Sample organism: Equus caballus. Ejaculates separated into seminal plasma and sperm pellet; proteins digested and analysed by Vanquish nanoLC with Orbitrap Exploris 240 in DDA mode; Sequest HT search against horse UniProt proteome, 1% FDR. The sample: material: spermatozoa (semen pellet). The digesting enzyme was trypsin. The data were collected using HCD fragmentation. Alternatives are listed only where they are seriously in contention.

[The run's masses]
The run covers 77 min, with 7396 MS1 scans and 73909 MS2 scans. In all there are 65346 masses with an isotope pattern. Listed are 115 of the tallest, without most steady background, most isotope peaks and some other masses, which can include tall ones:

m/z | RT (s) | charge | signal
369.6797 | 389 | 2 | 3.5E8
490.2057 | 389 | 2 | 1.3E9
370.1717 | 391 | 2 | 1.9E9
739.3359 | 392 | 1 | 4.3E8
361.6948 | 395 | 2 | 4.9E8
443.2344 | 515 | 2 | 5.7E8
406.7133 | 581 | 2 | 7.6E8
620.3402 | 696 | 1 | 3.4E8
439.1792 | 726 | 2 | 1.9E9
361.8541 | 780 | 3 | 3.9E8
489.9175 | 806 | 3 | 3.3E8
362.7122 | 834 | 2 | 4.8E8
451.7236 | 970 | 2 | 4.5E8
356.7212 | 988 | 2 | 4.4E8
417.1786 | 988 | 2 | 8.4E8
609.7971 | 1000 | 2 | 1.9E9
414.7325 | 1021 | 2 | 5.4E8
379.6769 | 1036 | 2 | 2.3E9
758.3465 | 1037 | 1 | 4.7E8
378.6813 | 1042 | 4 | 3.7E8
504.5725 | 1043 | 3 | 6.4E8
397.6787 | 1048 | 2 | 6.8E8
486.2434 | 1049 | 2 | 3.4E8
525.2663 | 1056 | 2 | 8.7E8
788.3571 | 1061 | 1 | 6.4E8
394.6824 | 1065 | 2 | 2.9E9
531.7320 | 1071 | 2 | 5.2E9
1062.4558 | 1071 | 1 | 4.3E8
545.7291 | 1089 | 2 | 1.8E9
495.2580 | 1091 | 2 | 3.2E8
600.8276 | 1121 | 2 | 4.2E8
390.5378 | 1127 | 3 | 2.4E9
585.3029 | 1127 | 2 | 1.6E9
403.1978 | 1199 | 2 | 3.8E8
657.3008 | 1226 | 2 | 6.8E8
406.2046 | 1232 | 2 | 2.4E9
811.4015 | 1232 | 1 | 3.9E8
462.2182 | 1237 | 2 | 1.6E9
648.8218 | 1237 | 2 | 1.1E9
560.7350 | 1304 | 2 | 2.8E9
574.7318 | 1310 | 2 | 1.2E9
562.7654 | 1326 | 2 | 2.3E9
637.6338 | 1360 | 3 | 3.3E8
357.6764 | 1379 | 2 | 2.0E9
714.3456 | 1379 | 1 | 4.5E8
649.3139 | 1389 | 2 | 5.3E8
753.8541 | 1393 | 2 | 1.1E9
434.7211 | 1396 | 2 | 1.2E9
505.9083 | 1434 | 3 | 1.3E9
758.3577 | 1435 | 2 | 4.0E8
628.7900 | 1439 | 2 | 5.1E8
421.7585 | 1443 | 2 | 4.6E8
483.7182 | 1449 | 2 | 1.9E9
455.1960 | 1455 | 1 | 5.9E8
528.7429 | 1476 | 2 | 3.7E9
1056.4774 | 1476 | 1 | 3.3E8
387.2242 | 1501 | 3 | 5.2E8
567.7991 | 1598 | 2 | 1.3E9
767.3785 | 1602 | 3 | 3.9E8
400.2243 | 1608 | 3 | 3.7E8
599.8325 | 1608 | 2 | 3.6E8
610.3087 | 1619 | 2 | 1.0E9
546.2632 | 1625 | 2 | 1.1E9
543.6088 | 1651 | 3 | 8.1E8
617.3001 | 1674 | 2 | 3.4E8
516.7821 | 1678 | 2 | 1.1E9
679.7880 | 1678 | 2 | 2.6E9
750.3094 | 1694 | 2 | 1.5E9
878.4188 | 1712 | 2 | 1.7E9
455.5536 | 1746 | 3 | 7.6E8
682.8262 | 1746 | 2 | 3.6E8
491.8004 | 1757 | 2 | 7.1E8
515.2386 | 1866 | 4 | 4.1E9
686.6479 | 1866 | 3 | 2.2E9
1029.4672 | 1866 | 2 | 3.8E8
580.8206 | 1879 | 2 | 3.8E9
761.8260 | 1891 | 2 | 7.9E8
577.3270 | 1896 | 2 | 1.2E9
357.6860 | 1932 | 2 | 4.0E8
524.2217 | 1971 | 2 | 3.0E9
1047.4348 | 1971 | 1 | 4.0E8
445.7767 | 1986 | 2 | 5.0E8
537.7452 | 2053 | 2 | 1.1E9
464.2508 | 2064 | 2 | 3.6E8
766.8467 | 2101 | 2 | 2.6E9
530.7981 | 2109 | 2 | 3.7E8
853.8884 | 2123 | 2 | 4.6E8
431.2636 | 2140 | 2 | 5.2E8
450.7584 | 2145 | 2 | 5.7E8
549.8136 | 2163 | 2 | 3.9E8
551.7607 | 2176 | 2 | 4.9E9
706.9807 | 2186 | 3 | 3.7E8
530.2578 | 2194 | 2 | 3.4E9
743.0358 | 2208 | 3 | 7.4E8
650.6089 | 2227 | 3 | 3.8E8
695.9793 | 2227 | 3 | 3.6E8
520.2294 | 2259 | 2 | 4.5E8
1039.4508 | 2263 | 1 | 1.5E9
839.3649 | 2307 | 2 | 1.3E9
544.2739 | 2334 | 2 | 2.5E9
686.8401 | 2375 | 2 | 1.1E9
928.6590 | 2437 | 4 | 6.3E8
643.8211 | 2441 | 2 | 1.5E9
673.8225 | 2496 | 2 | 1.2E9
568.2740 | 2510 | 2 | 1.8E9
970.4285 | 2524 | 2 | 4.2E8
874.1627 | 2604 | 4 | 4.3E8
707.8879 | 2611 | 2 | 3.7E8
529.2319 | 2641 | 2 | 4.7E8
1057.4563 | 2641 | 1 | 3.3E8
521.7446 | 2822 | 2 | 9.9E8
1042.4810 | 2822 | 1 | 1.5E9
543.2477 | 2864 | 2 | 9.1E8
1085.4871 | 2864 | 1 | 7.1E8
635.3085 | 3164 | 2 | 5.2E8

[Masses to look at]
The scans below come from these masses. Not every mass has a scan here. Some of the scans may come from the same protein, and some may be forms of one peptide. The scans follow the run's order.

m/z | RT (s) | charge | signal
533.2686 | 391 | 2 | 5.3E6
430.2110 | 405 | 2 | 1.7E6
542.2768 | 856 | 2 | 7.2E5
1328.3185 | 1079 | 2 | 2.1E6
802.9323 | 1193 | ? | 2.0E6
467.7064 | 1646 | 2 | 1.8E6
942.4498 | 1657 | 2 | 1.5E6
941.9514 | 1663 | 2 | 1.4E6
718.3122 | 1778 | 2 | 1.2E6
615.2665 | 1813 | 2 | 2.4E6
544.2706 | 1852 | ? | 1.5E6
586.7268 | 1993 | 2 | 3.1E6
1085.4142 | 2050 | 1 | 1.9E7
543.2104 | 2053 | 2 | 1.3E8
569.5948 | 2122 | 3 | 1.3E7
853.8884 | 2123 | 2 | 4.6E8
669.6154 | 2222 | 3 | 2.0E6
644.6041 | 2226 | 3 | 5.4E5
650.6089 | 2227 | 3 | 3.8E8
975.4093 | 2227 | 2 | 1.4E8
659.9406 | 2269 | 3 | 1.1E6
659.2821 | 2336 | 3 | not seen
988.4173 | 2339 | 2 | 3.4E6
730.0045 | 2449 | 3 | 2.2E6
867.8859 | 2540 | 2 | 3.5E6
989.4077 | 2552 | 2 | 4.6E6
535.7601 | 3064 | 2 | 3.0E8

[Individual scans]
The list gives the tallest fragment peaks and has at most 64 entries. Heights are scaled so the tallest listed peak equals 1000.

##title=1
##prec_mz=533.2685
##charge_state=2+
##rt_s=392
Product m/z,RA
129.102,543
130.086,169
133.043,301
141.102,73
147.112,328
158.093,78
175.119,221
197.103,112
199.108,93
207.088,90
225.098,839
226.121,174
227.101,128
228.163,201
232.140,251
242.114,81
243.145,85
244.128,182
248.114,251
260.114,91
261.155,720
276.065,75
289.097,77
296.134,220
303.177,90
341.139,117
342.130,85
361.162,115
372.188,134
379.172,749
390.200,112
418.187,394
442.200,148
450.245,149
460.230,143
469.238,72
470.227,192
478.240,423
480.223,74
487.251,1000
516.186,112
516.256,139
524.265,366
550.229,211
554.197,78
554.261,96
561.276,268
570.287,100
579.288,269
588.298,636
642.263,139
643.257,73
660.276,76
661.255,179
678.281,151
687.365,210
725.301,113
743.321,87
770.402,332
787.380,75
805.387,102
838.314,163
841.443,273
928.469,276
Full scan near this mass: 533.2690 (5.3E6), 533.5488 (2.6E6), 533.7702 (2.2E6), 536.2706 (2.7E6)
Best hit: HSAT[Dehydrated]VTPENK
Confidence: strong, 90%
From: Seminal plasma protein HSP-1 (P81121)
Fragment assignments:
487.251	y4
225.098	b2
379.172	b4
261.155	y2
588.298	y5
129.102	y1-18
478.240	b5
524.265	parent-18(2+)
770.402	y7
147.112	y1
928.469	y9
841.443	y8
579.288	b6
561.276	b6-18
296.134	b3
687.365	y6
470.227	y4-17
244.128	y2-17
130.086	y1-17
450.245	a5
460.230	b5-18
372.188	y3-18
227.101	internal PE
361.162	b4-18
390.200	y3
197.103	a2
805.387	b8
570.287	y5-18
199.108	internal TP
207.088	b2-18
243.145	y2-18
242.114	internal SAT[Dehydrated]
787.380	b8-18
469.238	y4-18

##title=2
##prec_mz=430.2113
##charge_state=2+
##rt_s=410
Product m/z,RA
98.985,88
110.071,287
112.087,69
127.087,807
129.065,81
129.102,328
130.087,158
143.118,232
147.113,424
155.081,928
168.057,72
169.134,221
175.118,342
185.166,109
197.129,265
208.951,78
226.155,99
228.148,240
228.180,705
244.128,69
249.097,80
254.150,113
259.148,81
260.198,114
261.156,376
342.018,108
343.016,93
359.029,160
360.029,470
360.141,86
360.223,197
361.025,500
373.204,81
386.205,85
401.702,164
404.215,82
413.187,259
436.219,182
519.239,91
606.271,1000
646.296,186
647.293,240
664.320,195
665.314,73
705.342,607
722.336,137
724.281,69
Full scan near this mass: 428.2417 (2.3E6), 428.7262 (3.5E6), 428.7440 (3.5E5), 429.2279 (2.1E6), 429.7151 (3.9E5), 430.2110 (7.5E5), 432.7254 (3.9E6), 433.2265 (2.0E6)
Best hit: GPVSDQEK
Confidence: very strong, 99%
From: Diazepam-binding inhibitor-like 5 (A0A9L0S210)
Fragment assignments:
606.271	y5
155.081	b2
127.087	a2
705.342	y6
147.113	y1
129.102	y1-18
401.702	y7(2+)
130.087	y1-17
254.150	b3
226.155	a3
519.239	y4
386.205	y3-18
404.215	y3

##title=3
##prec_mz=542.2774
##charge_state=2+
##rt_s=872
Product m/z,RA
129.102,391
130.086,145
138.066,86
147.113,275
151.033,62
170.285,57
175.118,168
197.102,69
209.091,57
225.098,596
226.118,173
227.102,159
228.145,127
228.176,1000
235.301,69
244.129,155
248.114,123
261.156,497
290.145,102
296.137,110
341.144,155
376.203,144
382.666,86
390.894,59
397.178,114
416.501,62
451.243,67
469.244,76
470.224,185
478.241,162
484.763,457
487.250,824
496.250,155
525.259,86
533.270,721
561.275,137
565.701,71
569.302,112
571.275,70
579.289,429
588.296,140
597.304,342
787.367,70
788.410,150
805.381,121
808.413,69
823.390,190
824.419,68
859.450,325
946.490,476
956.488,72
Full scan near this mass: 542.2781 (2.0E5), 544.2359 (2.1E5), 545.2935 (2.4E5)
Against scan 1, the neutral mass is about 18.02 Da heavier. Recurring here: that scan's b2, b3, y1, y2, y4 and y5. Shifted by that mass: scan 1's b5 to 496.250, b6 to 597.304, b8 to 823.390, y7 to 788.410, y8 to 859.450.
Best hit: HSATVTPENK
Confidence: very strong, 99%
From: Seminal plasma protein HSP-1 (P81121)
Fragment assignments:
487.250	y4
533.270	parent-18(2+)
225.098	b2
261.156	y2
946.490	y9
579.289	b6-18
129.102	y1-18
597.304	b6
859.450	y8
147.113	y1
823.390	b8
470.224	y4-17
478.241	b5-18
227.102	internal PE
244.129	y2-17
496.250	b5
341.144	internal PEN
788.410	y7
130.086	y1-17
588.296	y5
805.381	b8-18
397.178	b4
569.302	a6
296.137	b3
290.145	b6-18(2+)
469.244	y4-18
571.275	y5-17
197.102	a2
209.091	internal PE-18

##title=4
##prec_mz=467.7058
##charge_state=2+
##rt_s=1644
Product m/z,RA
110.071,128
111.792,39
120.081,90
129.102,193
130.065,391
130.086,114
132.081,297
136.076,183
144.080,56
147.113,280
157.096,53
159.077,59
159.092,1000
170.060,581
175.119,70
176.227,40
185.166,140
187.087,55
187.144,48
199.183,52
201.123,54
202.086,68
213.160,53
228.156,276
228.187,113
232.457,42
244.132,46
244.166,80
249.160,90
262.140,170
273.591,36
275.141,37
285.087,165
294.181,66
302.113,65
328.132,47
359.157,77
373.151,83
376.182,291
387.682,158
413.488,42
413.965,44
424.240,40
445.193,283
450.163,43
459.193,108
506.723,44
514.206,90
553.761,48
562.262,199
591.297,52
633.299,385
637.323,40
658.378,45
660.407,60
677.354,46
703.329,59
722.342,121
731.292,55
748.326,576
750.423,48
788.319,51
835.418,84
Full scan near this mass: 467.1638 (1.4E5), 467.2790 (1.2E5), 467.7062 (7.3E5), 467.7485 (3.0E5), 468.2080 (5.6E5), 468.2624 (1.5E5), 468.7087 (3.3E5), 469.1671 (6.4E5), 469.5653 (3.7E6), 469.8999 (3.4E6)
Best hit: WDAWNDK
Confidence: very strong, 99%
From: Diazepam-binding inhibitor-like 5 (A0A9L0S210)
Fragment assignments:
159.092	imm. W
748.326	y6
633.299	y5
376.182	y3
147.113	y1
562.262	y4
129.102	y1-18
262.140	y2
130.086	y1-17
459.193	parent-17(2+)
373.151	b3
359.157	y3-17
302.113	b2
244.132	y2-18

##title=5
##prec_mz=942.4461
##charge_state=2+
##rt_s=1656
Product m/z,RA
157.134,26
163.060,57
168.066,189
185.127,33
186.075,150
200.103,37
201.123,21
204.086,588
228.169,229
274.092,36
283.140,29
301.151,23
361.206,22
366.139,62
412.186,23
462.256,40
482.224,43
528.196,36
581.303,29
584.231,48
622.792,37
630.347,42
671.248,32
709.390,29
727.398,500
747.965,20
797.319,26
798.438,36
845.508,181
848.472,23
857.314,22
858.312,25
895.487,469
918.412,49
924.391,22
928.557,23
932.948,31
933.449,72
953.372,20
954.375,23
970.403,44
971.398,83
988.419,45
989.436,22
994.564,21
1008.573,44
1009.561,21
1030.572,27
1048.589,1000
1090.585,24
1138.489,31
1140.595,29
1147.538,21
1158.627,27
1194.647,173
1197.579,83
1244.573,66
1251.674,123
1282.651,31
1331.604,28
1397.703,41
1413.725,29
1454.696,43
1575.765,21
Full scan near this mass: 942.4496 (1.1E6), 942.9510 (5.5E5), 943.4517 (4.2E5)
Best hit: QATQGDC[Carbamidomethyl]NIPAPPATDVK with an M+1 precursor
Confidence: strong, 90%
From: Diazepam-binding inhibitor-like 5 (A0A9L0S210)
Fragment assignments:
727.398	y7
895.487	y9
228.169	y2-18
971.398	b9-17
933.449	parent-17(2+)
584.231	b6-17
988.419	b9
1008.573	y10
970.403	b9-18
1454.696	y14
482.224	internal PPATD
630.347	y6
462.256	y4
200.103	b2
798.438	y8
932.948	parent-18(2+)
1282.651	y12
1138.489	b11-18
709.390	y7-18
283.140	b3-18
858.312	b8-17
301.151	b3
412.186	b4-17
857.314	b8-18
361.206	y3

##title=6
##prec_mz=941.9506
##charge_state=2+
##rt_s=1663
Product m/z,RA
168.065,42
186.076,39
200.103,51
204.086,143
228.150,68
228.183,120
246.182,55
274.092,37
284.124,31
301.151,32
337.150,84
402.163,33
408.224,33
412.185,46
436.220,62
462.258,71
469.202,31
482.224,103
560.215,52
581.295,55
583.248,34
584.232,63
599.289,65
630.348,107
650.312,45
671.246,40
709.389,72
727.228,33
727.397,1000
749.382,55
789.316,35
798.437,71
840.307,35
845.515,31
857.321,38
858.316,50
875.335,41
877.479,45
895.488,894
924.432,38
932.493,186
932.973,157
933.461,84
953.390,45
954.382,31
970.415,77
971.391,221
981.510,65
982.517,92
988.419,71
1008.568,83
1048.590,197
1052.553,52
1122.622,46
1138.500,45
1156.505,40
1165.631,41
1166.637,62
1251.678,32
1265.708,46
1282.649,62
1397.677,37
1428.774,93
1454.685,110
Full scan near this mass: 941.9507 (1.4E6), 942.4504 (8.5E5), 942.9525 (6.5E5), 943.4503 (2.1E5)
Best hit: QATQGDC[Carbamidomethyl]NIPAPPATDVK
Confidence: very strong, 99%
From: Diazepam-binding inhibitor-like 5 (A0A9L0S210)
Fragment assignments:
727.397	y7
895.488	y9
971.391	b9-17
1454.685	y14
630.348	y6
482.224	internal PPATD
1008.568	y10
970.415	b9-18
709.389	y7-18
988.419	b9
798.437	y8
462.258	y4
584.232	b6-17
1282.649	y12
246.182	y2
581.295	internal PPATDV
200.103	b2
858.316	b8-17
1122.622	y11
412.185	b4-17
877.479	y9-18
1138.500	b11-18
875.335	b8
1156.505	b11
857.321	b8-18
1397.677	y13
583.248	b6-18
402.163	internal TQGD
301.151	b3
469.202	b5-17
284.124	b3-17

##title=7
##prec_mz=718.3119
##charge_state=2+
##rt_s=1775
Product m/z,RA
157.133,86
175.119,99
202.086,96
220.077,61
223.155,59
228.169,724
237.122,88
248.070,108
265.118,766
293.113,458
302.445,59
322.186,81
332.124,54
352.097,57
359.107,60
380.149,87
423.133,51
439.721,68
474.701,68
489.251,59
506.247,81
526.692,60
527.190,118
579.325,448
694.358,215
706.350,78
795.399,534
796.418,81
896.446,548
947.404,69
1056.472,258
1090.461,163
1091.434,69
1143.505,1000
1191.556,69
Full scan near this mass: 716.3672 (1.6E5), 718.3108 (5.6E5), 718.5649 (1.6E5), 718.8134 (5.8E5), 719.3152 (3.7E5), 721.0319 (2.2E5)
Best hit: YESC[Carbamidomethyl]TTDGSLFR
Confidence: very strong, 99%
From: a variant or close relative of Seminal plasma protein HSP-1 (P81121)
Fragment assignments:
1143.505	y10
265.118	a2
896.446	y8
795.399	y7
293.113	b2
579.325	y5
1056.472	y9
694.358	y6
248.070	internal SC[Carbamidomethyl]
175.119	y1
380.149	b3
322.186	y2
439.721	y8-18(2+)
220.077	internal SC[Carbamidomethyl]-28

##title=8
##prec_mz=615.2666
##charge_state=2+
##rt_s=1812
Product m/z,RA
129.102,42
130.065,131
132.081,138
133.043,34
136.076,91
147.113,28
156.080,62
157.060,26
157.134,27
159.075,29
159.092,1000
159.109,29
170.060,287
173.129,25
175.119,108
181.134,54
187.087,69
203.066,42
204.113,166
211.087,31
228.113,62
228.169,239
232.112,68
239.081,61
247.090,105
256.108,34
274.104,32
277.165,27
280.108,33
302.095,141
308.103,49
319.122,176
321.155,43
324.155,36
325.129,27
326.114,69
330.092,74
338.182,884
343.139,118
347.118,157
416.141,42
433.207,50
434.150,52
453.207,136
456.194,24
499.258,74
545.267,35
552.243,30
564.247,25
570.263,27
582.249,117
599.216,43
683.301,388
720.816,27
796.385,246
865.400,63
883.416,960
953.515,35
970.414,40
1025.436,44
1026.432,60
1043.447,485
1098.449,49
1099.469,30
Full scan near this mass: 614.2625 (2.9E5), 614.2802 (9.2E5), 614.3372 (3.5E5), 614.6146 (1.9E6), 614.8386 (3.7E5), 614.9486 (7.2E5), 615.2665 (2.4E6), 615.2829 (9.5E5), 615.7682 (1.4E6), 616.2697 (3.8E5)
Best hit: WC[Carbamidomethyl]SLTEDYR
Confidence: very strong, 99%
From: a variant or close relative of Seminal plasma protein HSP-1 (P81121)
Fragment assignments:
159.092	imm. W
883.416	y7
338.182	y2
1043.447	y8
683.301	y5
796.385	y6
319.122	a2
347.118	b2
453.207	y3
582.249	y4
175.119	y1
136.076	imm. Y
865.400	y7-18
434.150	b3
433.207	y7-18(2+)
1025.436	y8-18
321.155	y2-17
416.141	b3-18
133.043	imm. C(cam)
564.247	y4-18

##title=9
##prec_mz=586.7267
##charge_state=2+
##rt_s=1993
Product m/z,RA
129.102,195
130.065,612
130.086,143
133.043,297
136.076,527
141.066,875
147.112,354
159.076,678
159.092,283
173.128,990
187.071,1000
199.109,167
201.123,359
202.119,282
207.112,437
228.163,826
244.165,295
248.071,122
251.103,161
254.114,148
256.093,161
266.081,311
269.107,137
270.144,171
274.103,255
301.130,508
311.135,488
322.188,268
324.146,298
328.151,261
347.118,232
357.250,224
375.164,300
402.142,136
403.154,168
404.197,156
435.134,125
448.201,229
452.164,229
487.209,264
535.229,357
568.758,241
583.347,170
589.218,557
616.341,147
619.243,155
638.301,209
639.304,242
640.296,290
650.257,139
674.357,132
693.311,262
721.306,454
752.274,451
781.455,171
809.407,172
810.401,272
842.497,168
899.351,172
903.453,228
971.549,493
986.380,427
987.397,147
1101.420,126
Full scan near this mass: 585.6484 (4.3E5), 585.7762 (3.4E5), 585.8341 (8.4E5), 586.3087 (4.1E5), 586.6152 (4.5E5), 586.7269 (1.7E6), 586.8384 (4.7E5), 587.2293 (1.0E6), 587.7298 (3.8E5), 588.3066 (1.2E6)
Best hit: ADSFYHWC[Carbamidomethyl]S
Confidence: very strong, 99%
From: a variant or close relative of Seminal plasma protein HSP-1 (P81121)
Fragment assignments:
187.071	b2
159.076	a2
589.218	y4
136.076	imm. Y
721.306	b6
752.274	y5
986.380	y7
535.229	internal SFYH
266.081	y2
133.043	imm. C(cam)
159.092	imm. W
487.209	internal YHW
274.103	b3
448.201	internal FYH
452.164	y3
899.351	y6
403.154	b4-18
256.093	b3-18
1101.420	y8
248.071	y2-18

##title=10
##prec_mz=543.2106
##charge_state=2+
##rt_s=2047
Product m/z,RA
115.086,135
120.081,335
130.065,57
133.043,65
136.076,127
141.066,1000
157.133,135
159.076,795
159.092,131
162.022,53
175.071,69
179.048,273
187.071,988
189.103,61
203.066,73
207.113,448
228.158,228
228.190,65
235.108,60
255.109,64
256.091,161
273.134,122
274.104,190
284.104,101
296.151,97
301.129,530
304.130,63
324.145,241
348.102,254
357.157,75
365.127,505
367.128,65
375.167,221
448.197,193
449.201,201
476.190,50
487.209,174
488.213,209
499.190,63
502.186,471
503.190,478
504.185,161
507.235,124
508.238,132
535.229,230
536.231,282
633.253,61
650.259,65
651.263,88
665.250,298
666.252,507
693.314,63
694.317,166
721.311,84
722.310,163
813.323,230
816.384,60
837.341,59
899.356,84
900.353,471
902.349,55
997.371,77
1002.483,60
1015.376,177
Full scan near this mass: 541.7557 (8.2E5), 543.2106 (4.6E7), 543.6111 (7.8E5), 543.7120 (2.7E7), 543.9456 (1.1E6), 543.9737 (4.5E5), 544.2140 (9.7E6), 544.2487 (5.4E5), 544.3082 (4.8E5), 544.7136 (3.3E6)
Relative to scan 9, the neutral mass is about 87.03 Da lighter. The peaks in common include scan 9's b2 and b3. Moved by the same mass: scan 9's y2 to 179.048 (y1 here), y3 to 365.127 (y2 here), y4 to 502.186 (y3 here), y5 to 665.250 (y4 here), y7 to 899.356 (y6 here).
Best hit: ADSFYHWC[Carbamidomethyl]
Confidence: very strong, 99%
From: a variant or close relative of Seminal plasma protein HSP-1 (P81121)
Fragment assignments:
187.071	b2
159.076	a2
365.127	y2
502.186	y3
120.081	imm. F
665.250	y4
179.048	y1
535.229	internal SFYH
448.197	internal FYH
274.104	b3
487.209	internal YHW
256.091	b3-18
159.092	imm. W
136.076	imm. Y
899.356	y6
133.043	imm. C(cam)

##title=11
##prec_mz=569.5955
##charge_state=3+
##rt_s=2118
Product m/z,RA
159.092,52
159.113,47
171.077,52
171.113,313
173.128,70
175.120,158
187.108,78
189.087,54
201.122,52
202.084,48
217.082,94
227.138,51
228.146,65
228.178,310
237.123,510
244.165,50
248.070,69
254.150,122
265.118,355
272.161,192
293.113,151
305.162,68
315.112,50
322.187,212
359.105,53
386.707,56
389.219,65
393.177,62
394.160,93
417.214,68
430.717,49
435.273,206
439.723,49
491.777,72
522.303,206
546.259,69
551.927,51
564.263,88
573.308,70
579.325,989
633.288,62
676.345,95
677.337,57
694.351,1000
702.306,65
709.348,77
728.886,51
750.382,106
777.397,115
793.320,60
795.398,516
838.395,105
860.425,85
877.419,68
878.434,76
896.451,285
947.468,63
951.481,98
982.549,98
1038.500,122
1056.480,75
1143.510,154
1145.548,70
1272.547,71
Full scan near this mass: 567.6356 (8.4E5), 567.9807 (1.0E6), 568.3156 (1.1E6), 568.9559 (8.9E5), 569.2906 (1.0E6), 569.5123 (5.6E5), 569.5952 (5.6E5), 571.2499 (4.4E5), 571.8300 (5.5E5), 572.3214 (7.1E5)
Compared with scan 7, the neutral mass is about 271.16 Da heavier. The peaks in common include that scan's y1, y2, y5, y6, y7, y8, y9 and y10. Shifted by that mass: scan 7's b2 to 564.263 (b5 here).
Best hit: GLTYESC[Carbamidomethyl]TTDGSLFR
Confidence: very strong, 99%
From: a variant or close relative of Seminal plasma protein HSP-1 (P81121)
Fragment assignments:
694.351	y6
579.325	y5
795.398	y7
237.123	internal TY-28
265.118	internal TY
171.113	b2
896.451	y8
322.187	y2
435.273	y3
522.303	y4
272.161	b3
175.120	y1
1143.510	y10
293.113	internal YE
254.150	b3-18
777.397	y7-18
676.345	y6-18
217.082	internal ES
394.160	internal TYE
564.263	b5
878.434	y8-18
1056.480	y9
1272.547	y11
173.128	internal SL-28
546.259	b5-18
248.070	internal SC[Carbamidomethyl]
417.214	b4-18
305.162	y2-17
633.288	b6-18
793.320	b7-18
189.087	internal ES-28
201.122	internal SL
244.165	a3
439.723	y8-18(2+)

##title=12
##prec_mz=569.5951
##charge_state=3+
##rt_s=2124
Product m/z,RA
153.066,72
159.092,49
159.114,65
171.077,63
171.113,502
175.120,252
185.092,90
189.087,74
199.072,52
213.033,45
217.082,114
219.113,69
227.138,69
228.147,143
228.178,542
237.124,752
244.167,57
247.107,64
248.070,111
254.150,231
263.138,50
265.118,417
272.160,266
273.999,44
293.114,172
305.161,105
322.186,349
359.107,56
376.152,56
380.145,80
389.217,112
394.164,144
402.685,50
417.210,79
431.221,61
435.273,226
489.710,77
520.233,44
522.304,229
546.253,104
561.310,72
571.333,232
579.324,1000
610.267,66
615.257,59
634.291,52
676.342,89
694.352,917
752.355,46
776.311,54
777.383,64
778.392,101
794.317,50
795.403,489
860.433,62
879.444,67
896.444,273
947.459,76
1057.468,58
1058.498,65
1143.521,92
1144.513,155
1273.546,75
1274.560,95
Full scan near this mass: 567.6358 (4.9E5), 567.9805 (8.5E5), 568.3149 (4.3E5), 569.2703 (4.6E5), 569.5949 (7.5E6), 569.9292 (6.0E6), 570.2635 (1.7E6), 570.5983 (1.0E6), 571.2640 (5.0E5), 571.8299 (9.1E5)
Same precursor as scan 11 and at about the same time. The peaks in common include that scan's y2, y3, y4, y5, y6, y7, y8 and y10.
Best hit: GLTYESC[Carbamidomethyl]TTDGSLFR
Confidence: very strong, 99%
From: a variant or close relative of Seminal plasma protein HSP-1 (P81121)
Fragment assignments:
579.324	y5
694.352	y6
237.124	internal TY-28
171.113	b2
795.403	y7
265.118	internal TY
322.186	y2
896.444	y8
272.160	b3
175.120	y1
254.150	b3-18
522.304	y4
435.273	y3
293.114	internal YE
394.164	internal TYE
217.082	internal ES
248.070	internal SC[Carbamidomethyl]
305.161	y2-17
546.253	b5-18
1143.521	y10
676.342	y6-18
380.145	internal YES
417.210	b4-18
189.087	internal ES-28
561.310	y5-18
247.107	internal TY-18
777.383	y7-18
244.167	a3
376.152	internal TYE-18
199.072	internal ES-18
520.233	y9-17(2+)

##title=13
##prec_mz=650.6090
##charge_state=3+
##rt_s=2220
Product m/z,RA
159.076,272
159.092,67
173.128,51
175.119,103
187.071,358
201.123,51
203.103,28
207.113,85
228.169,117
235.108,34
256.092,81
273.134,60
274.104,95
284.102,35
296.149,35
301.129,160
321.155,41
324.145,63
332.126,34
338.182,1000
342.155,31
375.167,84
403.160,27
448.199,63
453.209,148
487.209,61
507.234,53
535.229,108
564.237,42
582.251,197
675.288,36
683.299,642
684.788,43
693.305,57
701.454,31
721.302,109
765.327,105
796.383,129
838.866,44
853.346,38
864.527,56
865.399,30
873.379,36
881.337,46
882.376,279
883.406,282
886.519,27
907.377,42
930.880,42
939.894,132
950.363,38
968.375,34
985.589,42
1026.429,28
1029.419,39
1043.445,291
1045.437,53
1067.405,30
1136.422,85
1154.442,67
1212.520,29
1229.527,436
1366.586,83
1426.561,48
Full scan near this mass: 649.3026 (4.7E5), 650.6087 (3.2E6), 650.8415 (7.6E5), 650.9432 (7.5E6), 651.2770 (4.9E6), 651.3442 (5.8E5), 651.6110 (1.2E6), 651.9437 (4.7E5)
Against scan 8, this peptide measures about 720.29 Da heavier. Shared peaks include scan 8's y1, y2, y3, y4, y5, y6 and y8. Shifted by that mass: scan 8's b2 to 1067.405 (b8 here), b3 to 1154.442 (b9 here).
Best hit: ADSFYHWC[Carbamidomethyl]SLTEDYR
Confidence: very strong, 99%
From: a variant or close relative of Seminal plasma protein HSP-1 (P81121)
Fragment assignments:
338.182	y2
683.299	y5
1229.527	y9
187.071	b2
1043.445	y8
882.376	y13(2+)
159.076	a2
582.251	y4
301.129	internal YH
453.209	y3
939.894	y14(2+)
796.383	y6
721.302	b6
535.229	internal SFYH
765.327	y11(2+)
175.119	y1
274.104	b3
1136.422	b9-18
207.113	internal SF-28
1366.586	y10
256.092	b3-18
1154.442	b9
159.092	imm. W
448.199	internal FYH
324.145	internal HW
487.209	internal YHW
273.134	internal YH-28
201.123	internal SL
173.128	internal SL-28
838.866	y12(2+)
684.788	b11(2+)
564.237	y4-18
930.880	y14-18(2+)
907.377	b7
321.155	y2-17
873.379	y13-18(2+)
675.288	y10-17(2+)
296.149	internal HW-28
235.108	internal SF
342.155	y5(2+)
1067.405	b8
865.399	y7-18
1026.429	y8-17
403.160	b4-18

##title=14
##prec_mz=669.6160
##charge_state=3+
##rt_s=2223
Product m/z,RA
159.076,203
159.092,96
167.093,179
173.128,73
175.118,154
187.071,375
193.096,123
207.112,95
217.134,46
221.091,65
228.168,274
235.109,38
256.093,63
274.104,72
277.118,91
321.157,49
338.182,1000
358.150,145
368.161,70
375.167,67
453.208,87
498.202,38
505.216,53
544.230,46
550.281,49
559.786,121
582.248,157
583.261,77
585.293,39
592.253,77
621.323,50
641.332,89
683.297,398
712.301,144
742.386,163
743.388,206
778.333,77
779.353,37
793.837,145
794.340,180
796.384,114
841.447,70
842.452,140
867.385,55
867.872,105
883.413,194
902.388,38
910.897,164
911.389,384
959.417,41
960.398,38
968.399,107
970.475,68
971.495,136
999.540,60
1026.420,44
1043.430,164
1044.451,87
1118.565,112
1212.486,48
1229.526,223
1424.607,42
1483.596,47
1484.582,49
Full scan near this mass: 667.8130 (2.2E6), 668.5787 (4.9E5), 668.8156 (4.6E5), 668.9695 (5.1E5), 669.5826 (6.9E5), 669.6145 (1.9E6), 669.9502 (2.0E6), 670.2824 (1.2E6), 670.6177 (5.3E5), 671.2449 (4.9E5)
Relative to scan 13, this peptide measures about 57.02 Da heavier. The peaks in common include scan 13's b3, y1, y2, y3, y4, y5, y6 and y9. Moved by the same mass, divided by the ion's charge: that scan's y11(2+) to 793.837, y14(2+) to 968.399.
Best hit: ADSFYH[Carbamidomethyl]WC[Carbamidomethyl]SLTEDYR
Confidence: strong, 90%
From: a variant or close relative of Seminal plasma protein HSP-1 (P81121)
Fragment assignments:
338.182	y2
683.297	y5
187.071	b2
1229.526	y9
159.076	a2
883.413	y7
794.340	y11(2+) 13C
582.248	y4
175.118	y1
793.837	y11(2+)
358.150	internal YH[Carbamidomethyl]
712.301	y10(2+)
796.384	y6
968.399	y14(2+)
159.092	imm. W
207.112	internal SF-28
453.208	y3
592.253	internal SFYH[Carbamidomethyl]
274.104	b3
256.093	b3-18
505.216	internal FYH[Carbamidomethyl]
321.157	y2-17
1212.486	y9-17
544.230	internal YH[Carbamidomethyl]W
1026.420	y8-17
235.109	internal SF
779.353	y6-17

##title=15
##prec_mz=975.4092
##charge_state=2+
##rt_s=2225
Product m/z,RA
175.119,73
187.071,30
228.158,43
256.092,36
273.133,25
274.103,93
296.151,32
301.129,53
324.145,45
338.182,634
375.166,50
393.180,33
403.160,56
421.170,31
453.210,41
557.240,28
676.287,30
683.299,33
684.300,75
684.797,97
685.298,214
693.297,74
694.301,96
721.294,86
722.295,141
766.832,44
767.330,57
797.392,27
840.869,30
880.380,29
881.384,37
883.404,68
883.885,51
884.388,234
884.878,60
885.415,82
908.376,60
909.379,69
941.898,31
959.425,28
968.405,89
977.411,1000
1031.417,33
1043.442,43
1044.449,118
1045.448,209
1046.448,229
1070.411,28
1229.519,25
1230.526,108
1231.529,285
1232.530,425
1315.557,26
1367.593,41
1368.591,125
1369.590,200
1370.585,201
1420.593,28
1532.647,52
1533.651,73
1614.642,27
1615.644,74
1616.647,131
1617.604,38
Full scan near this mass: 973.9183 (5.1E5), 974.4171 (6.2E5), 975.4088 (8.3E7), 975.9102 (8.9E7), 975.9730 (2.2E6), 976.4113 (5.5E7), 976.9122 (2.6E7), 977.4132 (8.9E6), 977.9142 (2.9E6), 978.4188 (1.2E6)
Same neutral mass as scan 13, in a different charge state and at about the same time. The peaks in common include that scan's b6, b11(2+), y1, y2, y3, y5, y8 and y9.
Best hit: ADSFYHWC[Carbamidomethyl]SLTEDYR
Confidence: very strong, 99%
From: a variant or close relative of Seminal plasma protein HSP-1 (P81121)
Fragment assignments:
338.182	y2
1370.585	b11 13C2
1369.590	b11 13C
1368.591	b11
684.797	b11(2+)
274.103	b3
721.294	b6
693.297	a6
175.119	y1
883.404	y7
403.160	b4-18
1043.442	y8
453.210	y3
256.092	b3-18
683.299	y5
421.170	b4
187.071	b2
1229.519	y9

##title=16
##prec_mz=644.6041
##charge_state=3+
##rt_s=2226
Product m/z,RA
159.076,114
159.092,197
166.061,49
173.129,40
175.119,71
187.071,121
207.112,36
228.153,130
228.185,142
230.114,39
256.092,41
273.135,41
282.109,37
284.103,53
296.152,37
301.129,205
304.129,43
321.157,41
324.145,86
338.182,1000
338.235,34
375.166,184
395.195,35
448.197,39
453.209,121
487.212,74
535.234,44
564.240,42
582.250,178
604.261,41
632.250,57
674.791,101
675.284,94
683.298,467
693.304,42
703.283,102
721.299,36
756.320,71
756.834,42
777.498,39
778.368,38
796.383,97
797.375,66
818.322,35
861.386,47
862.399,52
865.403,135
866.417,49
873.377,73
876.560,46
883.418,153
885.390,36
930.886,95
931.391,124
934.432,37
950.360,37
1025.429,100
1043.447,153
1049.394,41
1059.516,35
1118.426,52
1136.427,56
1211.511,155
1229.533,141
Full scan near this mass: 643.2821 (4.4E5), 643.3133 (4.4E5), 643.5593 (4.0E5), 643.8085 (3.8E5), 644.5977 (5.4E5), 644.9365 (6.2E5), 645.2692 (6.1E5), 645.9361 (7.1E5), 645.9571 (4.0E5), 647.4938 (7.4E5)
Best hit: ADSFYHWC[Carbamidomethyl]S[Dehydrated]LTEDYR
Confidence: very weak, 35%
Other possibilities: something else [moderate, 65%]
From: a variant or close relative of Seminal plasma protein HSP-1 (P81121), if the peptide is right
Fragment assignments:
338.182	y2
683.298	y5
301.129	internal YH
159.092	imm. W
582.250	y4
1211.511	y9
865.403	y7
931.391	y14(2+) 13C
187.071	b2
453.209	y3
159.076	a2
703.283	b6-18
674.791	y10(2+)
1025.429	y8
796.383	y6
930.886	y14(2+)
324.145	internal HW
487.212	internal YHW
873.377	y13(2+)
756.320	y11(2+)
175.119	y1
1136.427	b9
1118.426	b9-18
564.240	y4-18
256.092	b3-18
321.157	y2-17
1049.394	b8-18
273.135	internal YH-28
448.197	internal FYH
778.368	y6-18
296.152	internal HW-28
721.299	b6

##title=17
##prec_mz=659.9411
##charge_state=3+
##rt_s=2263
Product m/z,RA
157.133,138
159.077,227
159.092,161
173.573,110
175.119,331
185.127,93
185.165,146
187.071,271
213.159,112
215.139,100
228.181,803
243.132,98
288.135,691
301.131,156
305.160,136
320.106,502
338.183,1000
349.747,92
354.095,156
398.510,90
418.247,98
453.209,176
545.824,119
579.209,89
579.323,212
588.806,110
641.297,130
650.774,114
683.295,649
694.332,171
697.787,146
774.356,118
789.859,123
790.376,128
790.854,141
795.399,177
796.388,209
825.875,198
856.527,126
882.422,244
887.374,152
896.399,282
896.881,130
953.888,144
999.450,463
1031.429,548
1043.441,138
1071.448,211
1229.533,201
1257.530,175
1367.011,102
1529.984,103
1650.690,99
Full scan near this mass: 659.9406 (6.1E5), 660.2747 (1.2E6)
Relative to scan 13, this peptide measures about 28.00 Da heavier. The peaks in common include that scan's b2, y1, y2, y3, y5 and y6. Shifted by that mass, divided by the ion's charge: that scan's y8 to 1071.448, y9 to 1257.530, y14(2+) to 953.888.
Best hit: ADSFYHWC[Carbamidomethyl]S[Formyl]LTEDYR
Confidence: moderate, 75%
Other possibilities: ADS[Formyl]FYHWC[Carbamidomethyl]SLTEDYR [very weak, 10%]; something else [very weak, 15%]
Same sequence; the site is what is uncertain.
From: a variant or close relative of Seminal plasma protein HSP-1 (P81121)
Fragment assignments, assuming the first:
338.183	y2
683.295	y5
175.119	y1
187.071	b2
159.077	a2
1071.448	y8
796.388	y6
453.209	y3
1257.530	y9
159.092	imm. W
887.374	y13-18(2+)
697.787	y10(2+)
953.888	y14(2+)

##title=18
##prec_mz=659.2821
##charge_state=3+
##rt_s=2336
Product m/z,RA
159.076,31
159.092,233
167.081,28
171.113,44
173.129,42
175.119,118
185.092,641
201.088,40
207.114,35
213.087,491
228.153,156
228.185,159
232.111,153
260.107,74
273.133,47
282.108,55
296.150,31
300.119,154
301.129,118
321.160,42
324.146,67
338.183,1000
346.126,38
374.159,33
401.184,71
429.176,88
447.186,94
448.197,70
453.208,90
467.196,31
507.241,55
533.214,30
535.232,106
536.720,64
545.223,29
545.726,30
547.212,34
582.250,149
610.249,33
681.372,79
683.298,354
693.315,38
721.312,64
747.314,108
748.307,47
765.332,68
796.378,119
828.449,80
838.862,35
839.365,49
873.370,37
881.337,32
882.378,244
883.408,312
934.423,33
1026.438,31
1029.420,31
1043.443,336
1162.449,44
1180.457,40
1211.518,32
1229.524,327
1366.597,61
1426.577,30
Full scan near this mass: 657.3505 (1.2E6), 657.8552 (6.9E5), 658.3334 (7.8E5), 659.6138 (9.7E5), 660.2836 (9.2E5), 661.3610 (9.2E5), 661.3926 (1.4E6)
Compared with scan 13, the neutral mass is about 26.02 Da heavier. Recurring here: scan 13's y5, y6, y8, y9, y10, y11(2+), y12(2+) and y13(2+). Moved by the same mass: that scan's b2 to 213.087, b3 to 300.119, b6 to 747.314, b9 to 1180.457.
Best hit: [Delta:H(2)C(2)]-ADSFYHWC[Carbamidomethyl]SLTEDYR
Confidence: strong, 85%
Other possibilities: something else [very weak, 15%]
From: a variant or close relative of Seminal plasma protein HSP-1 (P81121)
Fragment assignments:
338.183	y2
185.092	a2
213.087	b2
683.298	y5
1043.443	y8
1229.524	y9
883.408	y7
882.378	y13(2+)
159.092	imm. W
300.119	b3
582.250	y4
796.378	y6
301.129	internal YH
175.119	y1
747.314	b6
535.232	internal SFYH
447.186	b4
453.208	y3
429.176	b4-18
448.197	internal FYH
765.332	y11(2+)
324.146	internal HW
1366.597	y10
282.108	b3-18
839.365	y12(2+) 13C
273.133	internal YH-28
1162.449	b9-18
321.160	y2-17
1180.457	b9
346.126	internal TED
873.370	y13-18(2+)
838.862	y12(2+)
547.212	b8(2+)
374.159	b6(2+)
610.249	b5
1211.518	y9-18
296.150	internal HW-28
467.196	b7(2+)

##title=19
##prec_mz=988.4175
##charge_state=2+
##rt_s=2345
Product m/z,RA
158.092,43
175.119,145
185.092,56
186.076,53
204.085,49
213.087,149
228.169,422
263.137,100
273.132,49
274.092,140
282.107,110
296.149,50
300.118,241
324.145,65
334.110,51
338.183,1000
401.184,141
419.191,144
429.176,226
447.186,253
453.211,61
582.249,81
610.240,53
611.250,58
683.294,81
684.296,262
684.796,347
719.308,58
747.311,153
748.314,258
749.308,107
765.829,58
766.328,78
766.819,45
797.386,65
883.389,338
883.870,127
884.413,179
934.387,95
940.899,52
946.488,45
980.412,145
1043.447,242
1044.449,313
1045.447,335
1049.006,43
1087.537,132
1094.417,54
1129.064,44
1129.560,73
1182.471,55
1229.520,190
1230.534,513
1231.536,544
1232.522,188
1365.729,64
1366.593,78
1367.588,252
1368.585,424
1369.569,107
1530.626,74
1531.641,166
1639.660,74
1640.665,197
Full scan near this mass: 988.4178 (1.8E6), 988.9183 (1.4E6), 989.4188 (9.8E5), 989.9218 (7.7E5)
Same neutral mass as scan 18, at another charge and at about the same time. Shared peaks include that scan's y1, y2, y3, y4, y5, y8, y9 and y10.
Best hit: [Delta:H(2)C(2)]-ADSFYHWC[Carbamidomethyl]SLTEDYR
Confidence: strong, 90%
From: a variant or close relative of Seminal plasma protein HSP-1 (P81121)
Fragment assignments:
338.183	y2
1045.447	y8 13C2
1044.449	y8 13C
447.186	b4
1043.447	y8
300.118	b3
429.176	b4-18
1229.520	y9
747.311	b6
213.087	b2
175.119	y1
419.191	a4
282.107	b3-18
582.249	y4
683.294	y5
1366.593	y10
453.211	y3
185.092	a2
158.092	y1-17

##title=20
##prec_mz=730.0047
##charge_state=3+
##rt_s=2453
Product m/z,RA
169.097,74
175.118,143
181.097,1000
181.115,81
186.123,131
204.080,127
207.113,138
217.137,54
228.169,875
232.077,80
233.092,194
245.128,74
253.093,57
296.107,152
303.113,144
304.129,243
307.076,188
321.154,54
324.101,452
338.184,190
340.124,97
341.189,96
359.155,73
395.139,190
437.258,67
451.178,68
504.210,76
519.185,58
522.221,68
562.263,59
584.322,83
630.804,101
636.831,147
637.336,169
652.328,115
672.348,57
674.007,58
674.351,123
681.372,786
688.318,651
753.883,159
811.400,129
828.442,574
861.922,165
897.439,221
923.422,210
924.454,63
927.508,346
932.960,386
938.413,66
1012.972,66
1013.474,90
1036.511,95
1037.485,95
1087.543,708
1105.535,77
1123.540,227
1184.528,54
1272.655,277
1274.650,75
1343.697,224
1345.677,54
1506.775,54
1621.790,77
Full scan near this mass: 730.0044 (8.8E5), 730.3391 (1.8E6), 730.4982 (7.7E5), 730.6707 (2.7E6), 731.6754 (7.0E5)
Best hit: YC[Carbamidomethyl]AATDYAK[Carbamidomethyl]C[Carbamidomethyl]VFPFVYR
Confidence: strong, 90%
From: a variant or close relative of Seminal plasma protein HSP-1 (P81121)
Fragment assignments:
681.372	y5
1087.543	y8
828.442	y6
324.101	b2
932.960	y15(2+)
927.508	y7
1272.655	y9
1343.697	y10
897.439	y14(2+)
395.139	b3
338.184	y2
637.336	y9(2+) 13C
861.922	y13(2+)
753.883	y11(2+)
296.107	a2
636.831	y9(2+)
303.113	internal C[Carbamidomethyl]AA
175.118	y1
811.400	y12(2+)
204.080	internal C[Carbamidomethyl]A-28
341.189	y5(2+)
1013.474	y16(2+) 13C
584.322	y4
232.077	internal C[Carbamidomethyl]A
1621.790	y12
245.128	internal FP
359.155	internal AATD
437.258	y3
1012.972	y16(2+)
924.454	y15-17(2+)
672.348	y10(2+)
321.154	y2-17
1506.775	y11

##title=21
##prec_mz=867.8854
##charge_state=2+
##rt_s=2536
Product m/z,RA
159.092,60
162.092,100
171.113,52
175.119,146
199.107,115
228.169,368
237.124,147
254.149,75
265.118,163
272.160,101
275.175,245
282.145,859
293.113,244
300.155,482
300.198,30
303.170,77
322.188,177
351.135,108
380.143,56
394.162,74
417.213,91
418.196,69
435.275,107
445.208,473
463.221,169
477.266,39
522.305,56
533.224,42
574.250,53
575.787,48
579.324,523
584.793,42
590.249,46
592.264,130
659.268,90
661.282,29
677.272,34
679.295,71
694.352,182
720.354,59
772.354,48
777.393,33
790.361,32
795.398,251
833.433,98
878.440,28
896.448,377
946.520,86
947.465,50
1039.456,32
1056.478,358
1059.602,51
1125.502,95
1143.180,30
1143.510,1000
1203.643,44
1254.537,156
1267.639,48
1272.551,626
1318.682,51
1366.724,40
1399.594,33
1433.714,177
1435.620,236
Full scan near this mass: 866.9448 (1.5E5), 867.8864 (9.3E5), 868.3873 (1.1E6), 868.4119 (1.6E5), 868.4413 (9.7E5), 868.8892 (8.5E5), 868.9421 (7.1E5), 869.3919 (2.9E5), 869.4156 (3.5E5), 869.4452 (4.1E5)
Relative to scan 11, this peptide measures about 27.99 Da heavier. Recurring here: scan 11's y4, y5, y6, y7, y8, y9, y10 and y11. Moved by the same mass: that scan's b2 to 199.107, b3 to 300.155, b5 to 592.264.
Best hit: [Formyl]-GLTYESC[Carbamidomethyl]TTDGSLFR
Confidence: strong, 85%
Other possibilities: something else [very weak, 15%]
From: a variant or close relative of Seminal plasma protein HSP-1 (P81121)
Fragment assignments:
1143.510	y10
282.145	b3-18
1272.551	y11
579.324	y5
300.155	b3
445.208	b4-18
896.448	y8
1056.478	y9
795.398	y7
293.113	internal YE
1435.620	y12
694.352	y6
322.188	y2
463.221	b4
265.118	internal TY
1254.537	y11-18
237.124	internal TY-28
175.119	y1
592.264	b5
199.107	b2
435.275	y3
272.160	a3
1125.502	y10-18
394.162	internal TYE
679.295	b6
522.305	y4
380.143	internal YES
574.250	b5-18
171.113	a2
777.393	y7-18
1039.456	y9-17
661.282	b6-18
878.440	y8-18

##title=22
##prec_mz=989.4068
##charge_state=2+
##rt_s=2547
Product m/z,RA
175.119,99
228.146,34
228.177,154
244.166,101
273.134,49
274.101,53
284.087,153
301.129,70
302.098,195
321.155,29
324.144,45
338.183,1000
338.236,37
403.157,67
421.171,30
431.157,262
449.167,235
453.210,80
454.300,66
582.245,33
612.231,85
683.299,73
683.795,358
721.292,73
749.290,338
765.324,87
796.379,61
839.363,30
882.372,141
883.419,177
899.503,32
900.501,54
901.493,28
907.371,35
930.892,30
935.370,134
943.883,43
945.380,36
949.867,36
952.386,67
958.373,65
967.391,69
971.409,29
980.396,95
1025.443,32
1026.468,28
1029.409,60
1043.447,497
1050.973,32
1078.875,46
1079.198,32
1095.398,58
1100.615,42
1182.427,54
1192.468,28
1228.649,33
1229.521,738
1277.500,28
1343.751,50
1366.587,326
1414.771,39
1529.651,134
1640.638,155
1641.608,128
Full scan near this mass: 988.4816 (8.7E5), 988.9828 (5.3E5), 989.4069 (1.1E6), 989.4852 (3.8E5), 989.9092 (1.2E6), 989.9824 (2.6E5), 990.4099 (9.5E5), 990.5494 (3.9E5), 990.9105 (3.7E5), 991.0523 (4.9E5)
Against scan 13, the neutral mass is about 27.99 Da heavier. The peaks in common include that scan's y4, y5, y6, y8, y9, y10, y11(2+) and y13(2+). Shifted by that mass: scan 13's b3 to 302.098, b6 to 749.290, b7 to 935.370, b8 to 1095.398, b9 to 1182.427.
Best hit: [Formyl]-ADSFYHWC[Carbamidomethyl]SLTEDYR
Confidence: strong, 90%
From: a variant or close relative of Seminal plasma protein HSP-1 (P81121)
Fragment assignments:
338.183	y2
1229.521	y9
1043.447	y8
683.795	y10(2+)
749.290	b6
1366.587	y10
431.157	b4-18
449.167	b4
302.098	b3
883.419	y7
1640.638	b13
284.087	b3-18
882.372	y13(2+)
935.370	b7
1529.651	y11
175.119	y1
980.396	parent-18(2+)
765.324	y11(2+)
612.231	b5
453.210	y3
721.292	a6
683.299	y5
301.129	internal YH
796.379	y6
1095.398	b8
1182.427	b9
274.101	a3
273.134	internal YH-28
324.144	internal HW
907.371	a7
582.245	y4
1025.443	y8-18
421.171	a4
930.892	y14-18(2+)
321.155	y2-17
1277.500	b10-18

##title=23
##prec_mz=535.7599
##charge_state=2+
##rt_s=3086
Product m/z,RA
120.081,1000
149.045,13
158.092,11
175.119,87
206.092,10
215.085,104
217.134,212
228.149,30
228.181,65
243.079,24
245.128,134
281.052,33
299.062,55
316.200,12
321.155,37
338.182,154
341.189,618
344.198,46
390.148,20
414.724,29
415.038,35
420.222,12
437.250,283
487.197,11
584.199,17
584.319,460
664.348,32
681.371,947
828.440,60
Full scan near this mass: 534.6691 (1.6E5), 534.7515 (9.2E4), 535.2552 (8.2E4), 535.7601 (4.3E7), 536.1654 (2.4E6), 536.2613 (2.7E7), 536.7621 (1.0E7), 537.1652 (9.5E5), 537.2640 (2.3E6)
Compared with scan 20, the neutral mass is about 1117.49 Da lighter. Recurring here: that scan's y1, y2, y3, y4, y5, y5(2+) and y6.
Best hit: C[Pyro-carbamidomethyl]VFPFVYR
Confidence: moderate, 75%
Other possibilities: something else [very weak, 25%]
From: a variant or close relative of Seminal plasma protein HSP-1 (P81121), if the peptide is right
Fragment assignments:
120.081	imm. F
681.371	y5
341.189	y5(2+)
584.319	y4
437.250	y3
217.134	internal FP-28
338.182	y2
245.128	internal FP
215.085	a2
175.119	y1
828.440	y6
344.198	internal VFP
321.155	y2-17
664.348	y5-17
414.724	y6(2+)
243.079	b2
390.148	b3
420.222	y3-17
487.197	b4
158.092	y1-17

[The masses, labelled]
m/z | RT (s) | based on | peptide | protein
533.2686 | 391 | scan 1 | HSAT[Dehydrated]VTPENK | Seminal plasma protein HSP-1 (P81121)
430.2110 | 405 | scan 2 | GPVSDQEK | Diazepam-binding inhibitor-like 5 (A0A9L0S210)
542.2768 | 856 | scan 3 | HSATVTPENK | Seminal plasma protein HSP-1 (P81121)
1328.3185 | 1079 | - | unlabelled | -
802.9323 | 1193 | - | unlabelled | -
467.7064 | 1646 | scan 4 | WDAWNDK | Diazepam-binding inhibitor-like 5 (A0A9L0S210)
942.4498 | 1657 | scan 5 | QATQGDC[Carbamidomethyl]NIPAPPATDVK with an M+1 precursor | Diazepam-binding inhibitor-like 5 (A0A9L0S210)
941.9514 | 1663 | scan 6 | QATQGDC[Carbamidomethyl]NIPAPPATDVK | Diazepam-binding inhibitor-like 5 (A0A9L0S210)
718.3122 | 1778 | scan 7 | YESC[Carbamidomethyl]TTDGSLFR | a variant or close relative of Seminal plasma protein HSP-1 (P81121)
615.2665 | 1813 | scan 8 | WC[Carbamidomethyl]SLTEDYR | a variant or close relative of Seminal plasma protein HSP-1 (P81121)
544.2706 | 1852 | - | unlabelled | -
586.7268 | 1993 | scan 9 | ADSFYHWC[Carbamidomethyl]S | a variant or close relative of Seminal plasma protein HSP-1 (P81121)
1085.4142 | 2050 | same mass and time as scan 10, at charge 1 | ADSFYHWC[Carbamidomethyl] | a variant or close relative of Seminal plasma protein HSP-1 (P81121)
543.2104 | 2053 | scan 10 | ADSFYHWC[Carbamidomethyl] | a variant or close relative of Seminal plasma protein HSP-1 (P81121)
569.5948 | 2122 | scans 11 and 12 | GLTYESC[Carbamidomethyl]TTDGSLFR | a variant or close relative of Seminal plasma protein HSP-1 (P81121)
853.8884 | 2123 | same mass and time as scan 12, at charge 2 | GLTYESC[Carbamidomethyl]TTDGSLFR | a variant or close relative of Seminal plasma protein HSP-1 (P81121)
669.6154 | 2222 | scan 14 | ADSFYH[Carbamidomethyl]WC[Carbamidomethyl]SLTEDYR | a variant or close relative of Seminal plasma protein HSP-1 (P81121)
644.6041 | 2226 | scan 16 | ADSFYHWC[Carbamidomethyl]S[Dehydrated]LTEDYR (only a guess) | a variant or close relative of Seminal plasma protein HSP-1 (P81121), if the peptide is right
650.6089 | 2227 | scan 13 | ADSFYHWC[Carbamidomethyl]SLTEDYR | a variant or close relative of Seminal plasma protein HSP-1 (P81121)
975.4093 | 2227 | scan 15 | ADSFYHWC[Carbamidomethyl]SLTEDYR | a variant or close relative of Seminal plasma protein HSP-1 (P81121)
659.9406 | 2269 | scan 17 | ADSFYHWC[Carbamidomethyl]S[Formyl]LTEDYR (site uncertain) | a variant or close relative of Seminal plasma protein HSP-1 (P81121)
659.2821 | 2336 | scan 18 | [Delta:H(2)C(2)]-ADSFYHWC[Carbamidomethyl]SLTEDYR | a variant or close relative of Seminal plasma protein HSP-1 (P81121)
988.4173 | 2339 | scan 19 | [Delta:H(2)C(2)]-ADSFYHWC[Carbamidomethyl]SLTEDYR | a variant or close relative of Seminal plasma protein HSP-1 (P81121)
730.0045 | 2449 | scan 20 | YC[Carbamidomethyl]AATDYAK[Carbamidomethyl]C[Carbamidomethyl]VFPFVYR | a variant or close relative of Seminal plasma protein HSP-1 (P81121)
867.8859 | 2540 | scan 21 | [Formyl]-GLTYESC[Carbamidomethyl]TTDGSLFR | a variant or close relative of Seminal plasma protein HSP-1 (P81121)
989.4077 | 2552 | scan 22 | [Formyl]-ADSFYHWC[Carbamidomethyl]SLTEDYR | a variant or close relative of Seminal plasma protein HSP-1 (P81121)
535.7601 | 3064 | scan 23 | C[Pyro-carbamidomethyl]VFPFVYR (uncertain) | a variant or close relative of Seminal plasma protein HSP-1 (P81121), if the peptide is right

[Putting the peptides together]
- Scans 1, 3, 7, 8, 9, 10, 11, 12, 13, 14, 15, 17, 18, 19, 20, 21 and 22: 8 peptides of Seminal plasma protein HSP-1 (P81121) or of its close relatives. Scans 16 and 23 may belong here too.
- Scans 2, 4, 5 and 6: 3 peptides of Diazepam-binding inhibitor-like 5 (A0A9L0S210). These scans cover residues 18-25, 34-51 and 56-62 of its 87 residues.